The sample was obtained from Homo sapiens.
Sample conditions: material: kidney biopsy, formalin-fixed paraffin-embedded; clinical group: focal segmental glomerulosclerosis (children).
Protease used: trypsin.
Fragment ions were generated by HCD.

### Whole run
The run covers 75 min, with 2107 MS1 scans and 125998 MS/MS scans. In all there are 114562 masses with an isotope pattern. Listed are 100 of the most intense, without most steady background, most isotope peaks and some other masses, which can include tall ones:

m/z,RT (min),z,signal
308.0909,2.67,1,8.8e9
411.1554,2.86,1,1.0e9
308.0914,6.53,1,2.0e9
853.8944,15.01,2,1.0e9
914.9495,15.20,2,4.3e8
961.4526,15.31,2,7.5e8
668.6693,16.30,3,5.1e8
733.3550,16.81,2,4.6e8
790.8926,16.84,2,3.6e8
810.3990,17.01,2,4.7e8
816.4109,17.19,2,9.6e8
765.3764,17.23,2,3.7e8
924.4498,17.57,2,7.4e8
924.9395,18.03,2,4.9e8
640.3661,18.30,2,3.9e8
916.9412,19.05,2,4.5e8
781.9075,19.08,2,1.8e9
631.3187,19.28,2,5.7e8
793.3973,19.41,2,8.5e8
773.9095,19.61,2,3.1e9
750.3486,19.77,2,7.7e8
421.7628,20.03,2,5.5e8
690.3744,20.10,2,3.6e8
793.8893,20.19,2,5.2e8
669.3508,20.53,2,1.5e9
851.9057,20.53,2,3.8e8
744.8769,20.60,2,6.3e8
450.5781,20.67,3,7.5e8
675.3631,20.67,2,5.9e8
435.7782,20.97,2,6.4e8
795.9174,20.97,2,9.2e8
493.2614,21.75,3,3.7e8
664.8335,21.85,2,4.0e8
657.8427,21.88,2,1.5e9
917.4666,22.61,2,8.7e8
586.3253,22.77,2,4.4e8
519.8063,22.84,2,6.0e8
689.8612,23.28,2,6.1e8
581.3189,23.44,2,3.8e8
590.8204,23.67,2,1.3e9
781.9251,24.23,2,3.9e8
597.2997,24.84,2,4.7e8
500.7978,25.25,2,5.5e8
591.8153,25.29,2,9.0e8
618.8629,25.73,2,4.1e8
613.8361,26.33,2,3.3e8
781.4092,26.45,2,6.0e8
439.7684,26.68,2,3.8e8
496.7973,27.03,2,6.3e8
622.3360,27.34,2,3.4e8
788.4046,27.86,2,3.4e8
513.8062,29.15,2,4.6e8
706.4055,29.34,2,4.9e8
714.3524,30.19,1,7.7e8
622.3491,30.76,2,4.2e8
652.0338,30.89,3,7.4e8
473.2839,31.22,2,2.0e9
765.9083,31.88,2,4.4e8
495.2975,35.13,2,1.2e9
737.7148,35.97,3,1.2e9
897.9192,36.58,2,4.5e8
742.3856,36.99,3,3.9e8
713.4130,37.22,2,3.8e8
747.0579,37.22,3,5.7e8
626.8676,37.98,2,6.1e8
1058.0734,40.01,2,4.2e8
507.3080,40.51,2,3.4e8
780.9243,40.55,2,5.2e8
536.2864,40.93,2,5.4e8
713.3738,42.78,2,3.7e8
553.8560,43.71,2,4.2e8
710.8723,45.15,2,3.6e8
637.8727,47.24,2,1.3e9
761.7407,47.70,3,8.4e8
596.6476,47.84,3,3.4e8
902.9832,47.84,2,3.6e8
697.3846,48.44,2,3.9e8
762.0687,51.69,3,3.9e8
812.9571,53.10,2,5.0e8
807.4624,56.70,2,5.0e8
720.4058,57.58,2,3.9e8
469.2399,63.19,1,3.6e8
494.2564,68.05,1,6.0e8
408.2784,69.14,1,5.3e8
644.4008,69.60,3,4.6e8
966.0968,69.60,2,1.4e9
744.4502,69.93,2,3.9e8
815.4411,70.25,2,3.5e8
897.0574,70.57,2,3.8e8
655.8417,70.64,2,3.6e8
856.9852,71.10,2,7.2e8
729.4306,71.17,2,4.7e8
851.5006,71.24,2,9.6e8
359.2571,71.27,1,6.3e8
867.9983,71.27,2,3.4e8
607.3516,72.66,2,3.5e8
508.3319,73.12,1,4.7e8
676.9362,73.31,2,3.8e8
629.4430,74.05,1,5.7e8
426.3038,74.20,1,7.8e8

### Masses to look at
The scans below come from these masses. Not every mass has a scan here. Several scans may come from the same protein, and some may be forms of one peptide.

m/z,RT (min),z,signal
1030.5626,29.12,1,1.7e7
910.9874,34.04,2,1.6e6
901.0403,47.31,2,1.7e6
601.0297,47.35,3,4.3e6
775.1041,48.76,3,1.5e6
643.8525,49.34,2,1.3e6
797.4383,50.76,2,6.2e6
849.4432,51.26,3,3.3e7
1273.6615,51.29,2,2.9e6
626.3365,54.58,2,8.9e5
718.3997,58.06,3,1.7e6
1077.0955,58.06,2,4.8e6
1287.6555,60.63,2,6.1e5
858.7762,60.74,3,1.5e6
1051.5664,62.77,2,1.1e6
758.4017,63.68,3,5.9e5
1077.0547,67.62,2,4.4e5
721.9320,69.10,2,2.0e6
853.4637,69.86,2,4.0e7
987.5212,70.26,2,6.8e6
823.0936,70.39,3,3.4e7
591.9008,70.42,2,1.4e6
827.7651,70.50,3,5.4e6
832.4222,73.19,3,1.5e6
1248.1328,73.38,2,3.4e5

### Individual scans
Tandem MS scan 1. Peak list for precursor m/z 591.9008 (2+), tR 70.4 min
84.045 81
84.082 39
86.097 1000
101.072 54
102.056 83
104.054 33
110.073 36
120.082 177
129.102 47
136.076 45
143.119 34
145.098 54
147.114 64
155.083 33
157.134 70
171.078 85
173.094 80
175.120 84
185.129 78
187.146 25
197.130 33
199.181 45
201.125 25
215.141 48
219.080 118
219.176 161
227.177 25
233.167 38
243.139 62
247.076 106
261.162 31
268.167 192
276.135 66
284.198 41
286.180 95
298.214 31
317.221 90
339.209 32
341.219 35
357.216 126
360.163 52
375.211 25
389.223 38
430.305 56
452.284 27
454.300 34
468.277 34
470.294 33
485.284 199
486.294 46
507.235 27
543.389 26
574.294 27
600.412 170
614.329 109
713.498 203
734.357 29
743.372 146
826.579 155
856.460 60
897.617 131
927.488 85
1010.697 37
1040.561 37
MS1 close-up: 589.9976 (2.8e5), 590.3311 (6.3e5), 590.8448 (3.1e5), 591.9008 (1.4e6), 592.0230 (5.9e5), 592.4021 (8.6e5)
Marked peaks: {"y1 +K": 147.114, "y3 +GL": 317.221, "y4 +I": 430.305, "y5 +L": 543.389, "y6 +G": 600.412, "y7 +I": 713.498, "y8 +I": 826.579, "y9 +A": 897.617, "y10 +L": 1010.697, "b2 +AT": 173.094, "b3 +L": 286.180, "b4 +A": 357.216, "y1-H2O": 129.102, "b2-H2O": 155.083, "b3-H2O": 268.167, "b4-H2O": 339.209, "b5-H2O": 452.284, "a2": 145.098, "internal LA-CO": 157.134, "internal LA": 185.129, "internal TL-CO": 187.146, "internal TL-H2O": 197.130, "internal II-CO": 199.181, "internal TL": 215.141, "internal II": 227.177, "internal IIG": 284.198, "internal LAI": 298.214, "internal GLIG": 341.219, "immonium K-NH3": 84.082, "immonium L/I": 86.097}
Possible identities:
1. ATLAIIGLIGLK 99%
From: Dimethylaniline monooxygenase [N-oxide-forming] 4 (FMO4, P31512)
Apparently also in the isolation window: DMLFQVLALEEPNVR (3+, m/z 591.98): y1 175.120, b2 247.076, b3 360.163, y4 485.284, y5 614.329, b6 734.357, y6 743.372, y7 856.460

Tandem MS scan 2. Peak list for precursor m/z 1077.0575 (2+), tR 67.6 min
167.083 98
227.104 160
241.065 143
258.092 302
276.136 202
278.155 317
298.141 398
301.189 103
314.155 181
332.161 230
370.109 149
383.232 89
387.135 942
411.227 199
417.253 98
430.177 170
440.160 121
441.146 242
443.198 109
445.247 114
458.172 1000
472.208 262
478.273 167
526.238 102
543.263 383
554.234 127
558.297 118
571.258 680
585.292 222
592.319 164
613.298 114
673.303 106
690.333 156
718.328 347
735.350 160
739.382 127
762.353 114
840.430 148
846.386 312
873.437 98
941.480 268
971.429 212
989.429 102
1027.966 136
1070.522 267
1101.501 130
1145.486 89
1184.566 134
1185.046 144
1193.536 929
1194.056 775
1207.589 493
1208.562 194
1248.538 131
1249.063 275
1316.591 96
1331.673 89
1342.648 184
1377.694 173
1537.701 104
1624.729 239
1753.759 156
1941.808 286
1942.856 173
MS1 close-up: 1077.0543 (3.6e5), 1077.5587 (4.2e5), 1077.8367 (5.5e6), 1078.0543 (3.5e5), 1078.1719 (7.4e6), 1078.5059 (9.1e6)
Marked peaks: {"y3 +PGK": 301.189, "y13": 1342.648, "b5": 472.208, "b6 +L": 585.292, "b13": 1377.694}
Possible identities:
1. (+27.99)-SGLGELILPENEPGSSIMPGK 35%
From: Fumarate hydratase, mitochondrial (FH, P07954), if the peptide is right

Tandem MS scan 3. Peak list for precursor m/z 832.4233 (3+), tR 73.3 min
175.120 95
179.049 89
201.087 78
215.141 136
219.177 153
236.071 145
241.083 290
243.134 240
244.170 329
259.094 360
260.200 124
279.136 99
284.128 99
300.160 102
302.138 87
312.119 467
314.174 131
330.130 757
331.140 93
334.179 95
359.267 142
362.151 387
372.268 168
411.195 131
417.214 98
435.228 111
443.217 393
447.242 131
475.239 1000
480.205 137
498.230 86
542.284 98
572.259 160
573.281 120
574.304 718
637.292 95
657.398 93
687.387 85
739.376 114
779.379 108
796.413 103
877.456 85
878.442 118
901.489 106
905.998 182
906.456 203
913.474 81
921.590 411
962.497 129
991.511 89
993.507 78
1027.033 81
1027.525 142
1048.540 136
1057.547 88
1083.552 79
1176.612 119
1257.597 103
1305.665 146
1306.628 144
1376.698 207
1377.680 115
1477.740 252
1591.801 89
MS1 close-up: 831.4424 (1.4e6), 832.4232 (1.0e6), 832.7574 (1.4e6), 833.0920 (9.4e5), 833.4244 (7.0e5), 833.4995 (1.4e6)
Marked peaks: {"y2 +PK": 244.170, "y3 +K": 372.268, "y5 +WV": 657.398, "y7 +DE": 901.489, "y8 +F": 1048.540, "y9 +Q": 1176.612, "y10 +E": 1305.665, "y11 +A": 1376.698, "y12 +T": 1477.740, "y12 2+": 739.376, "y14 2+ +YL": 877.456, "y16 2+ +LG": 962.497, "y17 2+ +E": 1027.033, "y18 2+ +I": 1083.552, "b2 +(+27.99)-ET": 259.094, "b3 +A": 330.130, "b4 +I": 443.217, "b5 +E": 572.259, "b2-H2O": 241.083, "b3-H2O": 312.119, "a3": 302.138, "internal ELG": 300.160, "internal AIE": 314.174, "internal LGY": 334.179, "internal GYLT": 435.228}
Possible identities:
1. (+27.99)-ETAIELGYLTAEQFDEWVKPK 90%
From: Fumarate hydratase, mitochondrial (FH, P07954)

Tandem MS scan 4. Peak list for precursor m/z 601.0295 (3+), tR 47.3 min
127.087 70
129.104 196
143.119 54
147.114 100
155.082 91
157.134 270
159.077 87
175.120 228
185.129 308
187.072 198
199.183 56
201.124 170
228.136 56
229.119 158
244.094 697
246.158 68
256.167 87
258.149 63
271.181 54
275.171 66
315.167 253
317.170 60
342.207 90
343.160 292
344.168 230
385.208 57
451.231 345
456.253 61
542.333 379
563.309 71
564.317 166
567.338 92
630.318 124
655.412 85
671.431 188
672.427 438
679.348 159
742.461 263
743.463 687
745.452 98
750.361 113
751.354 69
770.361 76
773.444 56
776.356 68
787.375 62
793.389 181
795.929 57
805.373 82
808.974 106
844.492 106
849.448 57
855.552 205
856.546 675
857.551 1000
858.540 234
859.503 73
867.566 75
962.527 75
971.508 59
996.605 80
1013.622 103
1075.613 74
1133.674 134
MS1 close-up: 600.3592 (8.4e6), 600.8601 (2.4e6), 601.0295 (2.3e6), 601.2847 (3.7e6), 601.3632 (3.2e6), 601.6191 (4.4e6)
Marked peaks: {"y1 +K": 147.114, "y2 +Q": 275.171, "y5 +PGL": 542.333, "y6 +L": 655.412, "y8 +VL": 867.566, "y9 +E": 996.605, "y10 +H": 1133.674, "y10 2+": 567.338, "y14 2+": 773.444, "y15 2+ +A": 808.974, "y16 2+ +A": 844.492, "b2 +IA": 185.129, "b3 +A": 256.167, "y1-H2O": 129.104, "y2-NH3": 258.149, "a2": 157.134}
Possible identities:
1. IAAAIEVHEVLLPGLQK 99%
From: Fumarate hydratase, mitochondrial (FH, P07954)

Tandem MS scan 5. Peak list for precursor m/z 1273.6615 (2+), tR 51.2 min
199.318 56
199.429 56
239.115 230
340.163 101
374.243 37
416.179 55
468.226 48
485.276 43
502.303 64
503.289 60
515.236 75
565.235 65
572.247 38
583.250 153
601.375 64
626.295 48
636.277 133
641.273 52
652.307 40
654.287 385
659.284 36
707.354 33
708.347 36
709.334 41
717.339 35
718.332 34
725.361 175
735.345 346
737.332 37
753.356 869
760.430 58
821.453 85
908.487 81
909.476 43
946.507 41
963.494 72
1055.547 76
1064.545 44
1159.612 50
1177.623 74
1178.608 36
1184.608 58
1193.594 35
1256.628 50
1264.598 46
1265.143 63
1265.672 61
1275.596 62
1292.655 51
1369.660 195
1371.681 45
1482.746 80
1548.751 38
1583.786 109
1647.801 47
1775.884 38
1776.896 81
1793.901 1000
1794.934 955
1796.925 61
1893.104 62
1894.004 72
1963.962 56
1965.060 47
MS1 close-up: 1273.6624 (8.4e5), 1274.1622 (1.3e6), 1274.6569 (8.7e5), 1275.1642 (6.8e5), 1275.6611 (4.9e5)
Marked peaks: {"y3 +QVK": 374.243, "y4 +Q": 502.303, "y5 +V": 601.375, "y7 +GY": 821.453, "y8 +S": 908.487, "y9 +F": 1055.547, "y10 +E": 1184.608, "y12 +GQ": 1369.660, "y13 +L": 1482.746, "y14 +T": 1583.786, "b2 +TH": 239.115, "b3 +T": 340.163, "b4 +Q": 468.226, "b5 +D": 583.250, "b6 +A": 654.287, "b7 +V": 753.356, "b9 +PL": 963.494, "b10 +T": 1064.545, "b11 +L": 1177.623, "y4-NH3": 485.276, "y16-NH3": 1776.896, "b5-H2O": 565.235, "b6-H2O": 636.277, "b7-H2O": 735.345, "b11-H2O": 1159.612, "a6": 626.295, "a7": 725.361, "parent-NH3 2+": 1265.143, "internal TQDA": 416.179}
Possible identities:
1. THTQDAVPLTLGQEFSGYVQQVK 99%
From: Fumarate hydratase, mitochondrial (FH, P07954)

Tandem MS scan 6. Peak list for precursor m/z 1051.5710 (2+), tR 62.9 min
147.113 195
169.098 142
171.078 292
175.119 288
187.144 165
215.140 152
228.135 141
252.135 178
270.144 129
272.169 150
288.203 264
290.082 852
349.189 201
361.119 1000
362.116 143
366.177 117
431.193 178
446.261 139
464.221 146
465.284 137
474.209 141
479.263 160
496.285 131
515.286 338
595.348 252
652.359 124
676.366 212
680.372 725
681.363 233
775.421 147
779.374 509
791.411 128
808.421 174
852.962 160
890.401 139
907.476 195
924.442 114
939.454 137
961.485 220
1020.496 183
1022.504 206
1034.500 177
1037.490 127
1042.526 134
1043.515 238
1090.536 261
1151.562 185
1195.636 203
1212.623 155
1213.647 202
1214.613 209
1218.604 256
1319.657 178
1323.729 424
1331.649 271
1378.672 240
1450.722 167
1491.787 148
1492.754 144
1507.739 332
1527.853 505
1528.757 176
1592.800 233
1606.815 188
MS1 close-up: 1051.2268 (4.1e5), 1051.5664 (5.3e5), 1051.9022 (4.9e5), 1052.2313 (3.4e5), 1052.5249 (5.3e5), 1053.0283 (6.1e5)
Marked peaks: {"y1 +K": 147.113, "y3 +AM": 349.189, "y4 +D": 464.221, "y7 +PFA": 779.374, "y9 +LQ": 1020.496, "y13": 1450.722, "y14 +G": 1507.739, "y15 +V": 1606.815, "b5": 496.285, "b6 +V": 595.348, "b13": 1323.729, "y8-NH3": 890.401, "b2-NH3": 169.098, "b5-NH3": 479.263, "b15-H2O 2+": 775.421, "parent-H2O 2+": 1042.526}
Possible identities:
1. KGPNVVGPYGLLQPFADAMK 90%
From: NADH-ubiquinone oxidoreductase chain 1 (MT-ND1, P03886)

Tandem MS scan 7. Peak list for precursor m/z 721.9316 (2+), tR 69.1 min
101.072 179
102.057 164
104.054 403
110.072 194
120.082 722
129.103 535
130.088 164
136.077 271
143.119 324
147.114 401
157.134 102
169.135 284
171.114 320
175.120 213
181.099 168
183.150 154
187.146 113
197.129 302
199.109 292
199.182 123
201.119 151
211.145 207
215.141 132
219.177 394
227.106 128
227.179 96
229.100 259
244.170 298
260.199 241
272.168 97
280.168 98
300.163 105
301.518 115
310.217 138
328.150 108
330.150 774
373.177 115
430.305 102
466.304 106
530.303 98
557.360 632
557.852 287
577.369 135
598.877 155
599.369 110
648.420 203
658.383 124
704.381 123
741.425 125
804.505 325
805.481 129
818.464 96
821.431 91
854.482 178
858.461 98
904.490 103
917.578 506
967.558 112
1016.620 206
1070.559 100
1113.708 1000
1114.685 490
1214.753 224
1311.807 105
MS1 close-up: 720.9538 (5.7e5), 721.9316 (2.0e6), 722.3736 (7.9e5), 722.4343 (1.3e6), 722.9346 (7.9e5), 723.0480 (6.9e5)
Marked peaks: {"y1 +K": 147.114, "y2 +L": 260.199, "y4 +GI": 430.305, "y5 +F": 577.369, "y6 +A": 648.420, "y7 +K(+27.99)": 804.505, "y8 +I": 917.578, "y10 +PV": 1113.708, "y10 2+": 557.360, "y11 +T": 1214.753, "y12 +P": 1311.807, "b2 +MP": 229.100, "b3 +T": 330.150, "b10": 1070.559, "y1-H2O": 129.103, "y1-NH3": 130.088, "y11-H2O 2+": 598.877, "y11-NH3 2+": 599.369, "internal GI-CO": 143.119, "internal PV-CO": 169.135, "internal GI": 171.114, "internal PT-H2O": 181.099, "internal PV": 197.129, "internal PT": 199.109, "internal PVI": 310.217, "internal PVIK(+27.99)": 466.304, "immonium M": 104.054, "immonium F": 120.082}
Possible identities:
1. MPTPVIK(+27.99)AFGILK 90%
From: Fumarate hydratase, mitochondrial (FH, P07954)

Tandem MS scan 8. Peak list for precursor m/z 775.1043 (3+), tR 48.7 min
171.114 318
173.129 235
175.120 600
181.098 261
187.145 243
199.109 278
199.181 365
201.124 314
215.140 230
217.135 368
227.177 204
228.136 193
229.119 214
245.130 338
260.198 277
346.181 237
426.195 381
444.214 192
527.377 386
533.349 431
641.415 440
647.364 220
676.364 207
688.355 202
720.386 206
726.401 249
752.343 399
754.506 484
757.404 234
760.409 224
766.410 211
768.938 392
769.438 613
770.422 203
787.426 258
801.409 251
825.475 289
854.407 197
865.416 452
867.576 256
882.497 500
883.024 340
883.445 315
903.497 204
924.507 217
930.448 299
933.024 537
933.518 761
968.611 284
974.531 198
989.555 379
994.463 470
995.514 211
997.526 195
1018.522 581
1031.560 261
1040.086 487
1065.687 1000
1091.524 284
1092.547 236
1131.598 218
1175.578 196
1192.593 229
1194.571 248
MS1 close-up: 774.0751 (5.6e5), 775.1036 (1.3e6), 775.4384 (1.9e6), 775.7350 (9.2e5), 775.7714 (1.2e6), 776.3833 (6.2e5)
Marked peaks: {"y1 +R": 175.120, "y4 +PIK(+14.02)": 527.377, "y5 +N": 641.415, "y6 +L": 754.506, "y7 +L": 867.576, "y8 +T": 968.611, "y9 +P": 1065.687, "y9 2+": 533.349, "y13 2+": 768.938, "y14 2+ +I": 825.475, "y15 2+ +N": 882.497, "y16 2+ +T": 933.024, "y17 2+ +L": 989.555, "y18 2+ +T": 1040.086, "b2 +FP": 245.130, "b3 +T": 346.181, "b7": 787.426, "y13-NH3 2+": 760.409, "y16-NH3 2+": 924.507, "y18-NH3 2+": 1031.560, "b7-H2O": 769.438, "b7-NH3": 770.422, "a2": 217.135, "internal PT-CO": 171.114, "internal PT-H2O": 181.098, "internal TL-CO": 187.145, "internal PT": 199.109, "internal LL-CO": 199.181, "internal TL": 215.140, "internal LL": 227.177, "internal NI": 228.136, "y16 2+ isotope": 933.518}
Possible identities:
1. FPTLTNINENNPTLLNPIK(+14.02)R 85%
From: NADH-ubiquinone oxidoreductase chain 5 (MT-ND5, P03915)

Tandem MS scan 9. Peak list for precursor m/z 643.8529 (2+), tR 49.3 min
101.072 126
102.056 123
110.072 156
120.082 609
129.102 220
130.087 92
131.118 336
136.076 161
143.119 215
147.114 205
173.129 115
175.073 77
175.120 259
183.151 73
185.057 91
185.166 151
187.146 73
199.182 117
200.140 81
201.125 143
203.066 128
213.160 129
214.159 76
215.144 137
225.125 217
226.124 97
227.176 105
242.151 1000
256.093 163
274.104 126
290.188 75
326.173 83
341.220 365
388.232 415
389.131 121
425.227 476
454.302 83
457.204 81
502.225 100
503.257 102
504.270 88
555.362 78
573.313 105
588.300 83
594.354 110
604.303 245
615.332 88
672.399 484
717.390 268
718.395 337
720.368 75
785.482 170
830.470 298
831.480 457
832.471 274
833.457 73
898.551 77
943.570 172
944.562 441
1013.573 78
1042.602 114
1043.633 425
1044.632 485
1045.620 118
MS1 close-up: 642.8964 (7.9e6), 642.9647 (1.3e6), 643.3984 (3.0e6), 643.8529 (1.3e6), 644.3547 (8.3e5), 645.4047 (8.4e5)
Marked peaks: {"y1 +K": 147.114, "y6": 672.399, "y7 +L": 785.482, "y8 +L": 898.551, "y9 +D": 1013.573, "b2 +DS": 203.066, "b3 +A": 274.104, "b4 +D": 389.131, "y1-H2O": 129.102, "y1-NH3": 130.087, "b2-H2O": 185.057, "b3-H2O": 256.093, "a2": 175.073}
Possible identities:
1. DSADLLPLDSLK 90%
From: Nuclear receptor-interacting protein 2 (NRIP2, Q9BQI9)
Apparently also in the isolation window: LQVLLLTDGVGR (2+, m/z 642.39): y1 175.120, b2 242.151, b3 341.220, y4 388.232, b4 454.302, y5 503.257, y6 604.303, y7 717.390, y8 830.470

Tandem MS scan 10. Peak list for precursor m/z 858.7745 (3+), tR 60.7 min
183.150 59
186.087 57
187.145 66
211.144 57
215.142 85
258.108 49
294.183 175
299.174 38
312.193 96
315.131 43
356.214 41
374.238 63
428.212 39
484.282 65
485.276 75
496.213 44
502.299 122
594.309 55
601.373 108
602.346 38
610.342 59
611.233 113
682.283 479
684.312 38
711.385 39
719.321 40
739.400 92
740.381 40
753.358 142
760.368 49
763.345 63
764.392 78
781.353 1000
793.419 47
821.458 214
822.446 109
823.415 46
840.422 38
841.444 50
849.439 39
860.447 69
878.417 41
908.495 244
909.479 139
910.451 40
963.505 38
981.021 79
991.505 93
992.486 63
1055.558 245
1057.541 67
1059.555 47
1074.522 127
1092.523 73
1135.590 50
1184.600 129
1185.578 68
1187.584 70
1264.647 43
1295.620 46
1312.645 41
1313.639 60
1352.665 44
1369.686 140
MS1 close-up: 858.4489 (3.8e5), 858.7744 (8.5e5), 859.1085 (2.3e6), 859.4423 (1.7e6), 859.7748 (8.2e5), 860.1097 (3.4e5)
Compared with scan 5, this peptide measures about 27.99 Da heavier. Shared peaks include scan 5's y3, y4, y5, y7, y8, y9, y10 and y12. Shifted by that mass: scan 5's b4 to 496.213, b5 to 611.233, b6 to 682.283, b7 to 781.353, b9 to 991.505.
Marked peaks: {"y3 +QVK": 374.238, "y4 +Q": 502.299, "y5 +V": 601.373, "y7 +GY": 821.458, "y8 +S": 908.495, "y9 +F": 1055.558, "y10 +E": 1184.600, "y11 +Q": 1312.645, "y12 +G": 1369.686, "b4": 496.213, "b5 +D": 611.233, "b6 +A": 682.283, "b7 +V": 781.353, "b8 +P": 878.417, "b9 +L": 991.505, "b10 +T": 1092.523, "b14 2+": 760.368, "y4-NH3": 485.276, "y11-NH3": 1295.620, "y12-NH3": 1352.665, "y15-NH3 2+": 840.422, "b7-H2O": 763.345, "b10-H2O": 1074.522, "b11-H2O": 1187.584, "b11-H2O 2+": 594.309, "a7": 753.358, "internal PL-CO": 183.150, "internal GQ": 186.087, "internal LT-CO": 187.145, "internal PL": 211.144, "internal LT": 215.142, "internal QE": 258.108, "internal PLT-H2O": 294.183, "internal LGQ": 299.174, "internal PLT": 312.193, "internal QDA": 315.131, "y11 isotope": 1313.639}
Possible identities:
1. (+27.99)-THTQDAVPLTLGQEFSGYVQQVK 85%
From: Fumarate hydratase, mitochondrial (FH, P07954)

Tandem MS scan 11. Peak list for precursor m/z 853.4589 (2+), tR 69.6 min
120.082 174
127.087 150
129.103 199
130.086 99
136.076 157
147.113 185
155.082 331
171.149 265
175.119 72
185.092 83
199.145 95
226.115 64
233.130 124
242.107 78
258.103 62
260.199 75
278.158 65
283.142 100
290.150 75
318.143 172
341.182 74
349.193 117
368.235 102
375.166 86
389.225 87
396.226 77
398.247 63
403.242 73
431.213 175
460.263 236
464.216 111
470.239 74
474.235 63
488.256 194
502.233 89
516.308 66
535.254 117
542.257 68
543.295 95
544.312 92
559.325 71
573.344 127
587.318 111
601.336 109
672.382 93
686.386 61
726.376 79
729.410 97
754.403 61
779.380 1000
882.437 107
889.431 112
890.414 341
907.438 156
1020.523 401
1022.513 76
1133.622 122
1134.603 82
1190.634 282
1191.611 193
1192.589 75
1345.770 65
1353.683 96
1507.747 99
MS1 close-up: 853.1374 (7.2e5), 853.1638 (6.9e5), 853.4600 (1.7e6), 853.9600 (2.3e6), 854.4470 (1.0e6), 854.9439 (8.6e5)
Compared with scan 6, the neutral mass is about 396.22 Da lighter. Recurring here: that scan's y1, y3, y4, y7 and y14.
Marked peaks: {"y1 +K": 147.113, "y2 +M": 278.158, "y3 +A": 349.193, "y4 +D": 464.216, "y5 +A": 535.254, "y7 +PF": 779.380, "y8 +Q": 907.438, "y9 +L": 1020.523, "y10 +L": 1133.622, "y11 +G": 1190.634, "y12 +Y": 1353.683, "y14 +GP": 1507.747, "b2 +VV": 199.145, "b7": 686.386, "y1-H2O": 129.103, "y1-NH3": 130.086, "y8-H2O": 889.431, "y8-NH3": 890.414, "a2": 171.149, "internal GP-CO": 127.087, "internal GP": 155.082, "internal GPY": 318.143, "internal GPYG": 375.166, "internal PFADA": 502.233, "internal PYGLL": 544.312, "immonium F": 120.082, "immonium Y": 136.076}
Possible identities:
1. VVGPYGLLQPFADAMK 99%
From: NADH-ubiquinone oxidoreductase chain 1 (MT-ND1, P03886)

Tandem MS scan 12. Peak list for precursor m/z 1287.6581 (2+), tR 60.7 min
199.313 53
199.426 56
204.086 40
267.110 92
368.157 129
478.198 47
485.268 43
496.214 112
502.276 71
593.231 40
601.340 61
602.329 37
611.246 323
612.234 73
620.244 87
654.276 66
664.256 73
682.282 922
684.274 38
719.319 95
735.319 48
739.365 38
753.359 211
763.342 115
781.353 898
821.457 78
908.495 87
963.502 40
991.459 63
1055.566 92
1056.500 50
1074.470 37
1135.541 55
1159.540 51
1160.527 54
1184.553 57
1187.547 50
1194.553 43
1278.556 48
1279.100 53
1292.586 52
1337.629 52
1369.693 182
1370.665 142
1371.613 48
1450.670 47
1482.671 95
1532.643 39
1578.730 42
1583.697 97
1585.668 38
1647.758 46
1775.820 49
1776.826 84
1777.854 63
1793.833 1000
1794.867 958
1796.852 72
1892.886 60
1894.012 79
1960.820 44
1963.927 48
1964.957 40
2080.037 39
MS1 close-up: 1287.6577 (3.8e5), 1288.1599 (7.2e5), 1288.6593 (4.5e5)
Marked peaks: {"y7": 821.457, "y8 +S": 908.495, "y9 +F": 1055.566, "y12 +GQE": 1369.693, "b2 +(+27.99)-TH": 267.110, "b3 +T": 368.157, "b4 +Q": 496.214, "b5 +D": 611.246, "b6 +A": 682.282, "b7 +V": 781.353, "y4-NH3": 485.268, "b5-H2O": 593.231, "b7-H2O": 763.342, "b17-NH3": 1793.833, "a7": 753.359}
Possible identities:
1. (+27.99)-THTQDAVPLTLGQEFSGYVQQVK 40%
From: Fumarate hydratase, mitochondrial (FH, P07954), if the peptide is right

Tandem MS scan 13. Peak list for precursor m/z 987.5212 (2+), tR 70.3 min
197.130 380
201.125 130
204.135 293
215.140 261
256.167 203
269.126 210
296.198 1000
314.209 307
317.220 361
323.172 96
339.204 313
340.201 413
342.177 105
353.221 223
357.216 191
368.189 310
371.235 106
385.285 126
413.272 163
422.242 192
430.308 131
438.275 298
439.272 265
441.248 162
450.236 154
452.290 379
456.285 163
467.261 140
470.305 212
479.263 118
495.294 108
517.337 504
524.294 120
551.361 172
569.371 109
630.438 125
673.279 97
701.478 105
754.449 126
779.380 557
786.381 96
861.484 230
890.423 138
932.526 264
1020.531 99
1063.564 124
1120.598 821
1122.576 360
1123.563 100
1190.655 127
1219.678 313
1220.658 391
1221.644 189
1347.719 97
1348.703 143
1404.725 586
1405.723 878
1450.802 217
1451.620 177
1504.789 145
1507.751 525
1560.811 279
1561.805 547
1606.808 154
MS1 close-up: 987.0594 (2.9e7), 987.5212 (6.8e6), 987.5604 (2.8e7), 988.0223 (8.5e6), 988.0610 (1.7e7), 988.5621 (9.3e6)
Against scan 6, the neutral mass is about 128.10 Da lighter. The peaks in common include scan 6's y7, y14 and y15. Shifted by that mass: that scan's b5 to 368.189 (b4 here).
Marked peaks: {"y7": 779.380, "y9 +LQ": 1020.531, "y14": 1507.751, "y15 +V": 1606.808, "b3 +GPN": 269.126, "b4 +V": 368.189, "b5 +V": 467.261, "y8-NH3": 890.423, "b5-NH3": 450.236}
Possible identities:
1. GPNVVGPYGLLQPFADAMK 90%
From: NADH-ubiquinone oxidoreductase chain 1 (MT-ND1, P03886)
Apparently also in the isolation window: ITVVGVGQVGMAC(+57.02)AISILGK (2+, m/z 987.06): y2 204.135, b2 215.140, b3 314.209, y3 317.220, y5 517.337, b8 754.449, y8 861.484, y9 932.526, y10 1063.564, y13 1347.719, y14 1404.725

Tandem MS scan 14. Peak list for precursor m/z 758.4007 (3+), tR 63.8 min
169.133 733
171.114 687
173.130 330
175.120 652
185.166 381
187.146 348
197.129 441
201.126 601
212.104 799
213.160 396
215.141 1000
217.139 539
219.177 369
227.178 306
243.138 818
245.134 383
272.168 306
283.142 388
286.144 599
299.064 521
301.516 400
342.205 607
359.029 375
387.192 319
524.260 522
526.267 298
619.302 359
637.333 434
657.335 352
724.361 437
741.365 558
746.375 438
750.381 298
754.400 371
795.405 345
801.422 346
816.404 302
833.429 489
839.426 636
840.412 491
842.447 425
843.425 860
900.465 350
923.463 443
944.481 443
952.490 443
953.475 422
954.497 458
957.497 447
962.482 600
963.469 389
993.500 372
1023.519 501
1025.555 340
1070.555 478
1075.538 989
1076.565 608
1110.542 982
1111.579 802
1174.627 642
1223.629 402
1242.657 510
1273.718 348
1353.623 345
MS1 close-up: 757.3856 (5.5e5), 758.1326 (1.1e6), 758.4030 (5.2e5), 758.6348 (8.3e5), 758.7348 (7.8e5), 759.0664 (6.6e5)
Marked peaks: -
Possible identities: unidentified

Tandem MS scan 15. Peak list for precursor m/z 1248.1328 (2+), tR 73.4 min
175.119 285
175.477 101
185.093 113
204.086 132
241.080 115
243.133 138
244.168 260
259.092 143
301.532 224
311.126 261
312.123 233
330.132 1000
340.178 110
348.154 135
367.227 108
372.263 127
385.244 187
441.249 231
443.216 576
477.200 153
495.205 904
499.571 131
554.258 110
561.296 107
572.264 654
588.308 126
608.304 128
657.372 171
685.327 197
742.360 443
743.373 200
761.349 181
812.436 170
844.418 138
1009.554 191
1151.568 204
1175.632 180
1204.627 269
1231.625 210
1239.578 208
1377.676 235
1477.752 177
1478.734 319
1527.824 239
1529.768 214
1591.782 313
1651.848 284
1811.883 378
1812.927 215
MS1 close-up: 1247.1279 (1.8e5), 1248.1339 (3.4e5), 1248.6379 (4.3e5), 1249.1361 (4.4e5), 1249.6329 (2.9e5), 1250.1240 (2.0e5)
Marked peaks: {"y2 +PK": 244.168, "y3 +K": 372.263, "y12": 1477.752, "b2 +(+27.99)-ET": 259.092, "b3 +A": 330.132, "b4 +I": 443.216, "b5 +E": 572.264, "b6 +L": 685.327, "b7 +G": 742.360, "b2-H2O": 241.080, "b3-H2O": 312.123, "b5-H2O": 554.258}
Possible identities:
1. (+27.99)-ETAIELGYLTAEQFDEWVKPK 40%
From: Fumarate hydratase, mitochondrial (FH, P07954), if the peptide is right

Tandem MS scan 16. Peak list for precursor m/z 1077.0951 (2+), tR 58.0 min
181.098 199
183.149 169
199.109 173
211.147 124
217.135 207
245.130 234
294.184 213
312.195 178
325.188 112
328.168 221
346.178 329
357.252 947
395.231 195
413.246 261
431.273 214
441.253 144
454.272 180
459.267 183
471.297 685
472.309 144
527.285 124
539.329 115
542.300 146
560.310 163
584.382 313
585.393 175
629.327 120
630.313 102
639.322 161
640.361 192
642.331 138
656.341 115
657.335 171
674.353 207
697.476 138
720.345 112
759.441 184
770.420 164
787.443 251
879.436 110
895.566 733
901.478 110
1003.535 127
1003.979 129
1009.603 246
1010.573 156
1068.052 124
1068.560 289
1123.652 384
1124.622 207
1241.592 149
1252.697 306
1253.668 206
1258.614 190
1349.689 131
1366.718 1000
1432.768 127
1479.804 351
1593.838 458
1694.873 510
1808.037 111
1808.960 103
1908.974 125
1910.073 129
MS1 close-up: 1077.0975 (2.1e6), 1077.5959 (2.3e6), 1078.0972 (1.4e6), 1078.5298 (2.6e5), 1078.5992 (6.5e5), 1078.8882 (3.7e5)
Compared with scan 8, the neutral mass is about 170.12 Da lighter. Recurring here: that scan's b2, b3 and b7. Shifted by that mass: scan 8's y4 to 357.252 (y3 here), y5 to 471.297 (y4 here), y6 to 584.382 (y5 here), y9 to 895.566 (y8 here).
Marked peaks: {"y3 +PIK": 357.252, "y4 +N": 471.297, "y5 +L": 584.382, "y8 +PTL": 895.566, "y9 +N": 1009.603, "y10 +N": 1123.652, "y11 +E": 1252.697, "y12 +N": 1366.718, "y13 +I": 1479.804, "y14 +N": 1593.838, "y18 2+": 1003.535, "b2 +FP": 245.130, "b3 +T": 346.178, "b4 +L": 459.267, "b5 +T": 560.310, "b6 +N": 674.353, "b7 +I": 787.443, "b8 +N": 901.478, "b11 +ENN": 1258.614, "y4-NH3": 454.272, "y12-NH3": 1349.689, "b3-H2O": 328.168, "b4-H2O": 441.253, "b5-H2O": 542.300, "b6-H2O": 656.341, "b6-NH3": 657.335, "b7-NH3": 770.420, "b11-NH3": 1241.592, "a2": 217.135, "a7": 759.441, "parent-NH3 2+": 1068.560, "internal PT-H2O": 181.098, "internal PI-CO": 183.149, "internal PT": 199.109, "internal PI": 211.147, "internal PTL-H2O": 294.184, "internal PTL": 312.195, "internal LNP": 325.188, "internal PTLTN": 527.285}
Possible identities:
1. FPTLTNINENNPTLLNPIK 99%
From: NADH-ubiquinone oxidoreductase chain 5 (MT-ND5, P03915)

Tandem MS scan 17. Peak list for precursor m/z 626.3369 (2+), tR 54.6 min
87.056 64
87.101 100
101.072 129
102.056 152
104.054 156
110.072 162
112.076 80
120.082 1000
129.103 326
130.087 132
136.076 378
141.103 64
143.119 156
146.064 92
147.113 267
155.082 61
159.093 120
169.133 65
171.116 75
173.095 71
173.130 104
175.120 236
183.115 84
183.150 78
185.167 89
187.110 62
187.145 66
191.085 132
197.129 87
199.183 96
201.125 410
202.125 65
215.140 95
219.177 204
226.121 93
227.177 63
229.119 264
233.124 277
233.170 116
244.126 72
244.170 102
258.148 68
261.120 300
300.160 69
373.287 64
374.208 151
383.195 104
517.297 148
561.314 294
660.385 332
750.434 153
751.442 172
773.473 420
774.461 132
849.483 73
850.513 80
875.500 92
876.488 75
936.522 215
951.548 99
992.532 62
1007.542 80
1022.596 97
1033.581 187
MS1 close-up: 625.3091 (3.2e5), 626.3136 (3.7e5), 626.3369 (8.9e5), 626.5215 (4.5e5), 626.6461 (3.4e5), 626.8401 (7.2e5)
Marked peaks: {"y1 +R": 175.120, "y4 +SLW": 561.314, "y5 +V": 660.385, "y6 +L": 773.473, "y7 +Y": 936.522, "y8 +P": 1033.581, "y8 2+": 517.297, "a2": 191.085, "internal PYL": 374.208, "immonium M": 104.054, "immonium Y": 136.076, "immonium W": 159.093}
Possible identities:
1. MSPYLVSLWR 99%
From: Dimethylaniline monooxygenase [N-oxide-forming] 4 (FMO4, P31512)

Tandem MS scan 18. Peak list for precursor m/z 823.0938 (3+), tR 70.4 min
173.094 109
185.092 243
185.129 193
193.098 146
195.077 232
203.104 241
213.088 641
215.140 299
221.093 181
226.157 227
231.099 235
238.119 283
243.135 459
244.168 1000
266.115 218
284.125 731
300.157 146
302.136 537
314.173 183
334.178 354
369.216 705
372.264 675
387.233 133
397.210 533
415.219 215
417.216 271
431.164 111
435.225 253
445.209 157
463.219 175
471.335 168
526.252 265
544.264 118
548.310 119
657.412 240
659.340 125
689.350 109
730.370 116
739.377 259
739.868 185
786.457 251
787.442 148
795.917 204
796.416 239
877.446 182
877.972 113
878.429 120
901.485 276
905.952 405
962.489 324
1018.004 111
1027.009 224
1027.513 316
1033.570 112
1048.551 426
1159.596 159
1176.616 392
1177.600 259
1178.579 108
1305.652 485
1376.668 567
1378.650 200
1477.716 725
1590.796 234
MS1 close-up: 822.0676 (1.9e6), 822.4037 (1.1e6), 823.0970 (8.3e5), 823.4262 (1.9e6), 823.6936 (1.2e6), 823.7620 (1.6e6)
Relative to scan 3, the neutral mass is about 27.99 Da lighter. Shared peaks include scan 3's y7, y8, y9, y10, y11, y12, y12 2+ and y16 2+. Moved by the same mass: that scan's b2 to 231.099, b3 to 302.136, b4 to 415.219, b5 to 544.264.
Marked peaks: {"y2 +PK": 244.168, "y3 +K": 372.264, "y4 +V": 471.335, "y5 +W": 657.412, "y6 +E": 786.457, "y7 +D": 901.485, "y8 +F": 1048.551, "y9 +Q": 1176.616, "y10 +E": 1305.652, "y11 +A": 1376.668, "y12 +T": 1477.716, "y12 2+": 739.377, "y13 +L": 1590.796, "y13 2+": 795.917, "y15 2+ +GY": 905.952, "y16 2+ +L": 962.489, "y17 2+ +E": 1027.009, "b2 +ET": 231.099, "b3 +A": 302.136, "b4 +I": 415.219, "b5 +E": 544.264, "b8 +LGY": 877.446, "y2-H2O": 226.157, "y9-NH3": 1159.596, "y12-H2O 2+": 730.370, "y17-H2O 2+": 1018.004, "b2-H2O": 213.088, "b3-H2O": 284.125, "b4-H2O": 397.210, "b5-H2O": 526.252, "a2": 203.104, "internal TA": 173.094, "internal AI": 185.129, "internal GY-CO": 193.098, "internal LT": 215.140, "internal GY": 221.093, "internal IE": 243.135, "internal ELG": 300.157, "internal AIE": 314.173, "internal LGY": 334.178, "internal GYLT": 435.225, "internal ELGY": 463.219, "y13 2+ isotope": 796.416, "y17 2+ isotope": 1027.513}
Possible identities:
1. ETAIELGYLTAEQFDEWVKPK 99%
From: Fumarate hydratase, mitochondrial (FH, P07954)

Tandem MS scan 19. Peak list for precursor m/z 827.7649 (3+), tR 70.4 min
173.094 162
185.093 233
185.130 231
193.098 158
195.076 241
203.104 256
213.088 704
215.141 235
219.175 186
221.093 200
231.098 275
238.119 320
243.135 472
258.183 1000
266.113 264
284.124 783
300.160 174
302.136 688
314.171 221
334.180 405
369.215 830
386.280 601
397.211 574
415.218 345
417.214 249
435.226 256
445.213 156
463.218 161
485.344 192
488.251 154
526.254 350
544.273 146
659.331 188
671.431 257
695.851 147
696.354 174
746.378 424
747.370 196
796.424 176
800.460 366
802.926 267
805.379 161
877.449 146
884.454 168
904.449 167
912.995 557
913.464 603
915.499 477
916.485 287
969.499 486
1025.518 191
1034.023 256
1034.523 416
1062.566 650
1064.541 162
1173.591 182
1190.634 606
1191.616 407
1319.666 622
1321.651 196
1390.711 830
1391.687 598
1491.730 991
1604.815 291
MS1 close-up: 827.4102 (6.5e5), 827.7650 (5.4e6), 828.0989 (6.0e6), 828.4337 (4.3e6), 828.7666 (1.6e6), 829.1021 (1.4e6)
Against scan 18, this peptide measures about 14.01 Da heavier. Shared peaks include scan 18's b2, b3 and b4. Shifted by that mass: scan 18's y2 to 258.183, y3 to 386.280, y4 to 485.344, y5 to 671.431, y6 to 800.460.
Marked peaks: {"y2 +PK(+14.02)": 258.183, "y3 +K": 386.280, "y4 +V": 485.344, "y5 +W": 671.431, "y6 +E": 800.460, "y7 +D": 915.499, "y8 +F": 1062.566, "y9 +Q": 1190.634, "y10 +E": 1319.666, "y11 +A": 1390.711, "y11 2+": 695.851, "y12 +T": 1491.730, "y12 2+": 746.378, "y13 +L": 1604.815, "y13 2+": 802.926, "y14 2+ +Y": 884.454, "y16 2+ +LG": 969.499, "y17 2+ +E": 1034.023, "b2 +ET": 231.098, "b3 +A": 302.136, "b4 +I": 415.218, "y3-NH3 2+": 185.130, "y9-NH3": 1173.591, "y15-NH3 2+": 904.449, "y17-NH3 2+": 1025.518, "b2-H2O": 213.088, "b3-H2O": 284.124, "b4-H2O": 397.211, "b5-H2O": 526.254, "b7-H2O": 696.354, "a2": 203.104, "internal TA": 173.094, "internal GY-CO": 193.098, "internal LT": 215.141, "internal GY": 221.093, "internal IE": 243.135, "internal AIE": 314.171, "internal GYLT": 435.226, "internal ELGY": 463.218, "y17 2+ isotope": 1034.523}
Possible identities:
1. ETAIELGYLTAEQFDEWVKPK(+14.02) 65%
2. ETAIELGYLTAEQFDEWVK(+14.02)PK 10%
The doubt is over which residue is modified.
From: Fumarate hydratase, mitochondrial (FH, P07954), if the peptide is right

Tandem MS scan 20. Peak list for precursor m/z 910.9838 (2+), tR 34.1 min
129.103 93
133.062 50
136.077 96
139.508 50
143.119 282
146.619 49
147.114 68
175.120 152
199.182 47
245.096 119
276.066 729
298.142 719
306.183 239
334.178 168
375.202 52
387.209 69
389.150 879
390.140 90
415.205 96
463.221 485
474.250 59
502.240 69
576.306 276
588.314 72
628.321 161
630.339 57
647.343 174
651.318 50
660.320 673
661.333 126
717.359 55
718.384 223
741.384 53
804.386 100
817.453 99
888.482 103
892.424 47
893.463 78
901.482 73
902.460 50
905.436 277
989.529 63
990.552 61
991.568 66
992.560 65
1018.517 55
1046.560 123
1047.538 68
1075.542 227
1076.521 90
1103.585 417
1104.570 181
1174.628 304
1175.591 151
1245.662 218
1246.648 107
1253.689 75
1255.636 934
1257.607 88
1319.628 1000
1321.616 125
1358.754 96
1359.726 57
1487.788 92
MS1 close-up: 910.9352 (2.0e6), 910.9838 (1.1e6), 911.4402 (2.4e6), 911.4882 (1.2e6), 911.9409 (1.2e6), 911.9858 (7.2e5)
Marked peaks: {"y1 +R": 175.120, "y8": 817.453, "y9 +A": 888.482, "y10 +T": 989.529, "y11 +G": 1046.560, "y13 +AG": 1174.628, "y14 +A": 1245.662, "y15 +L": 1358.754, "y16 +E": 1487.788, "b2 +(+57.02)-IY": 334.178, "b3 +E": 463.221, "b4 +L": 576.306, "b5 +A": 647.343, "b6 +A": 718.384, "b11": 1103.585, "a1": 143.119, "a2": 306.183, "parent-NH3 2+": 902.460, "immonium Y": 136.077}
Possible identities:
1. (+57.02)-IYELAAGGTAVGTGLNTR 70%
From: Fumarate hydratase, mitochondrial (FH, P07954), if the peptide is right

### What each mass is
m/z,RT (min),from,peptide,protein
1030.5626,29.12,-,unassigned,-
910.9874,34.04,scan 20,(+57.02)-IYELAAGGTAVGTGLNTR (uncertain),"FH, if the peptide is right"
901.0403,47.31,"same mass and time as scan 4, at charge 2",IAAAIEVHEVLLPGLQK,FH
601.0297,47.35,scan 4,IAAAIEVHEVLLPGLQK,FH
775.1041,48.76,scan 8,FPTLTNINENNPTLLNPIK(+14.02)R,MT-ND5
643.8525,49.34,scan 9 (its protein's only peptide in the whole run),DSADLLPLDSLK,NRIP2 (rests on one peptide)
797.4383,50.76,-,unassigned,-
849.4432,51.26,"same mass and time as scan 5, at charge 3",THTQDAVPLTLGQEFSGYVQQVK,FH
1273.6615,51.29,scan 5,THTQDAVPLTLGQEFSGYVQQVK,FH
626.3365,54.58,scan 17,MSPYLVSLWR,FMO4
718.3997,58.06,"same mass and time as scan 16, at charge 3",FPTLTNINENNPTLLNPIK,MT-ND5
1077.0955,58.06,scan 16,FPTLTNINENNPTLLNPIK,MT-ND5
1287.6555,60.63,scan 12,(+27.99)-THTQDAVPLTLGQEFSGYVQQVK (only a guess),"FH, if the peptide is right"
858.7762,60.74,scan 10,(+27.99)-THTQDAVPLTLGQEFSGYVQQVK,FH
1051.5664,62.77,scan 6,KGPNVVGPYGLLQPFADAMK,MT-ND1
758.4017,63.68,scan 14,unassigned,-
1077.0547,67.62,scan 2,(+27.99)-SGLGELILPENEPGSSIMPGK (only a guess),"FH, if the peptide is right"
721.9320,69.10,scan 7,MPTPVIK(+27.99)AFGILK,FH
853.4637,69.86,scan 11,VVGPYGLLQPFADAMK,MT-ND1
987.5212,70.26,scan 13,GPNVVGPYGLLQPFADAMK,MT-ND1
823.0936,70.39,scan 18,ETAIELGYLTAEQFDEWVKPK,FH
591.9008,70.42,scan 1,ATLAIIGLIGLK,FMO4
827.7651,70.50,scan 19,ETAIELGYLTAEQFDEWVKPK(+14.02) (uncertain),"FH, if the peptide is right"
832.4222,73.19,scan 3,(+27.99)-ETAIELGYLTAEQFDEWVKPK,FH
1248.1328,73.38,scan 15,(+27.99)-ETAIELGYLTAEQFDEWVKPK (only a guess),"FH, if the peptide is right"

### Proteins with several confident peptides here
- Scans 1 and 17: 2 peptides of Dimethylaniline monooxygenase [N-oxide-forming] 4 (FMO4, P31512). These scans cover residues 363-374 and 548-557 of its 558 residues.
- Scans 3, 4, 5, 7, 10 and 18: 4 peptides of Fumarate hydratase, mitochondrial (FH, P07954). These scans cover residues 88-100, 197-213, 234-256 and 484-504 of its 510 residues. Scans 2, 12, 15, 19 and 20 may belong here too.
- Scans 6, 11 and 13: 3 peptides of NADH-ubiquinone oxidoreductase chain 1 (MT-ND1, P03886). These scans cover residues 35-54 of its 318 residues.
- Scans 8 and 16: 2 peptides of NADH-ubiquinone oxidoreductase chain 5 (MT-ND5, P03915). These scans cover residues 437-456 of its 603 residues.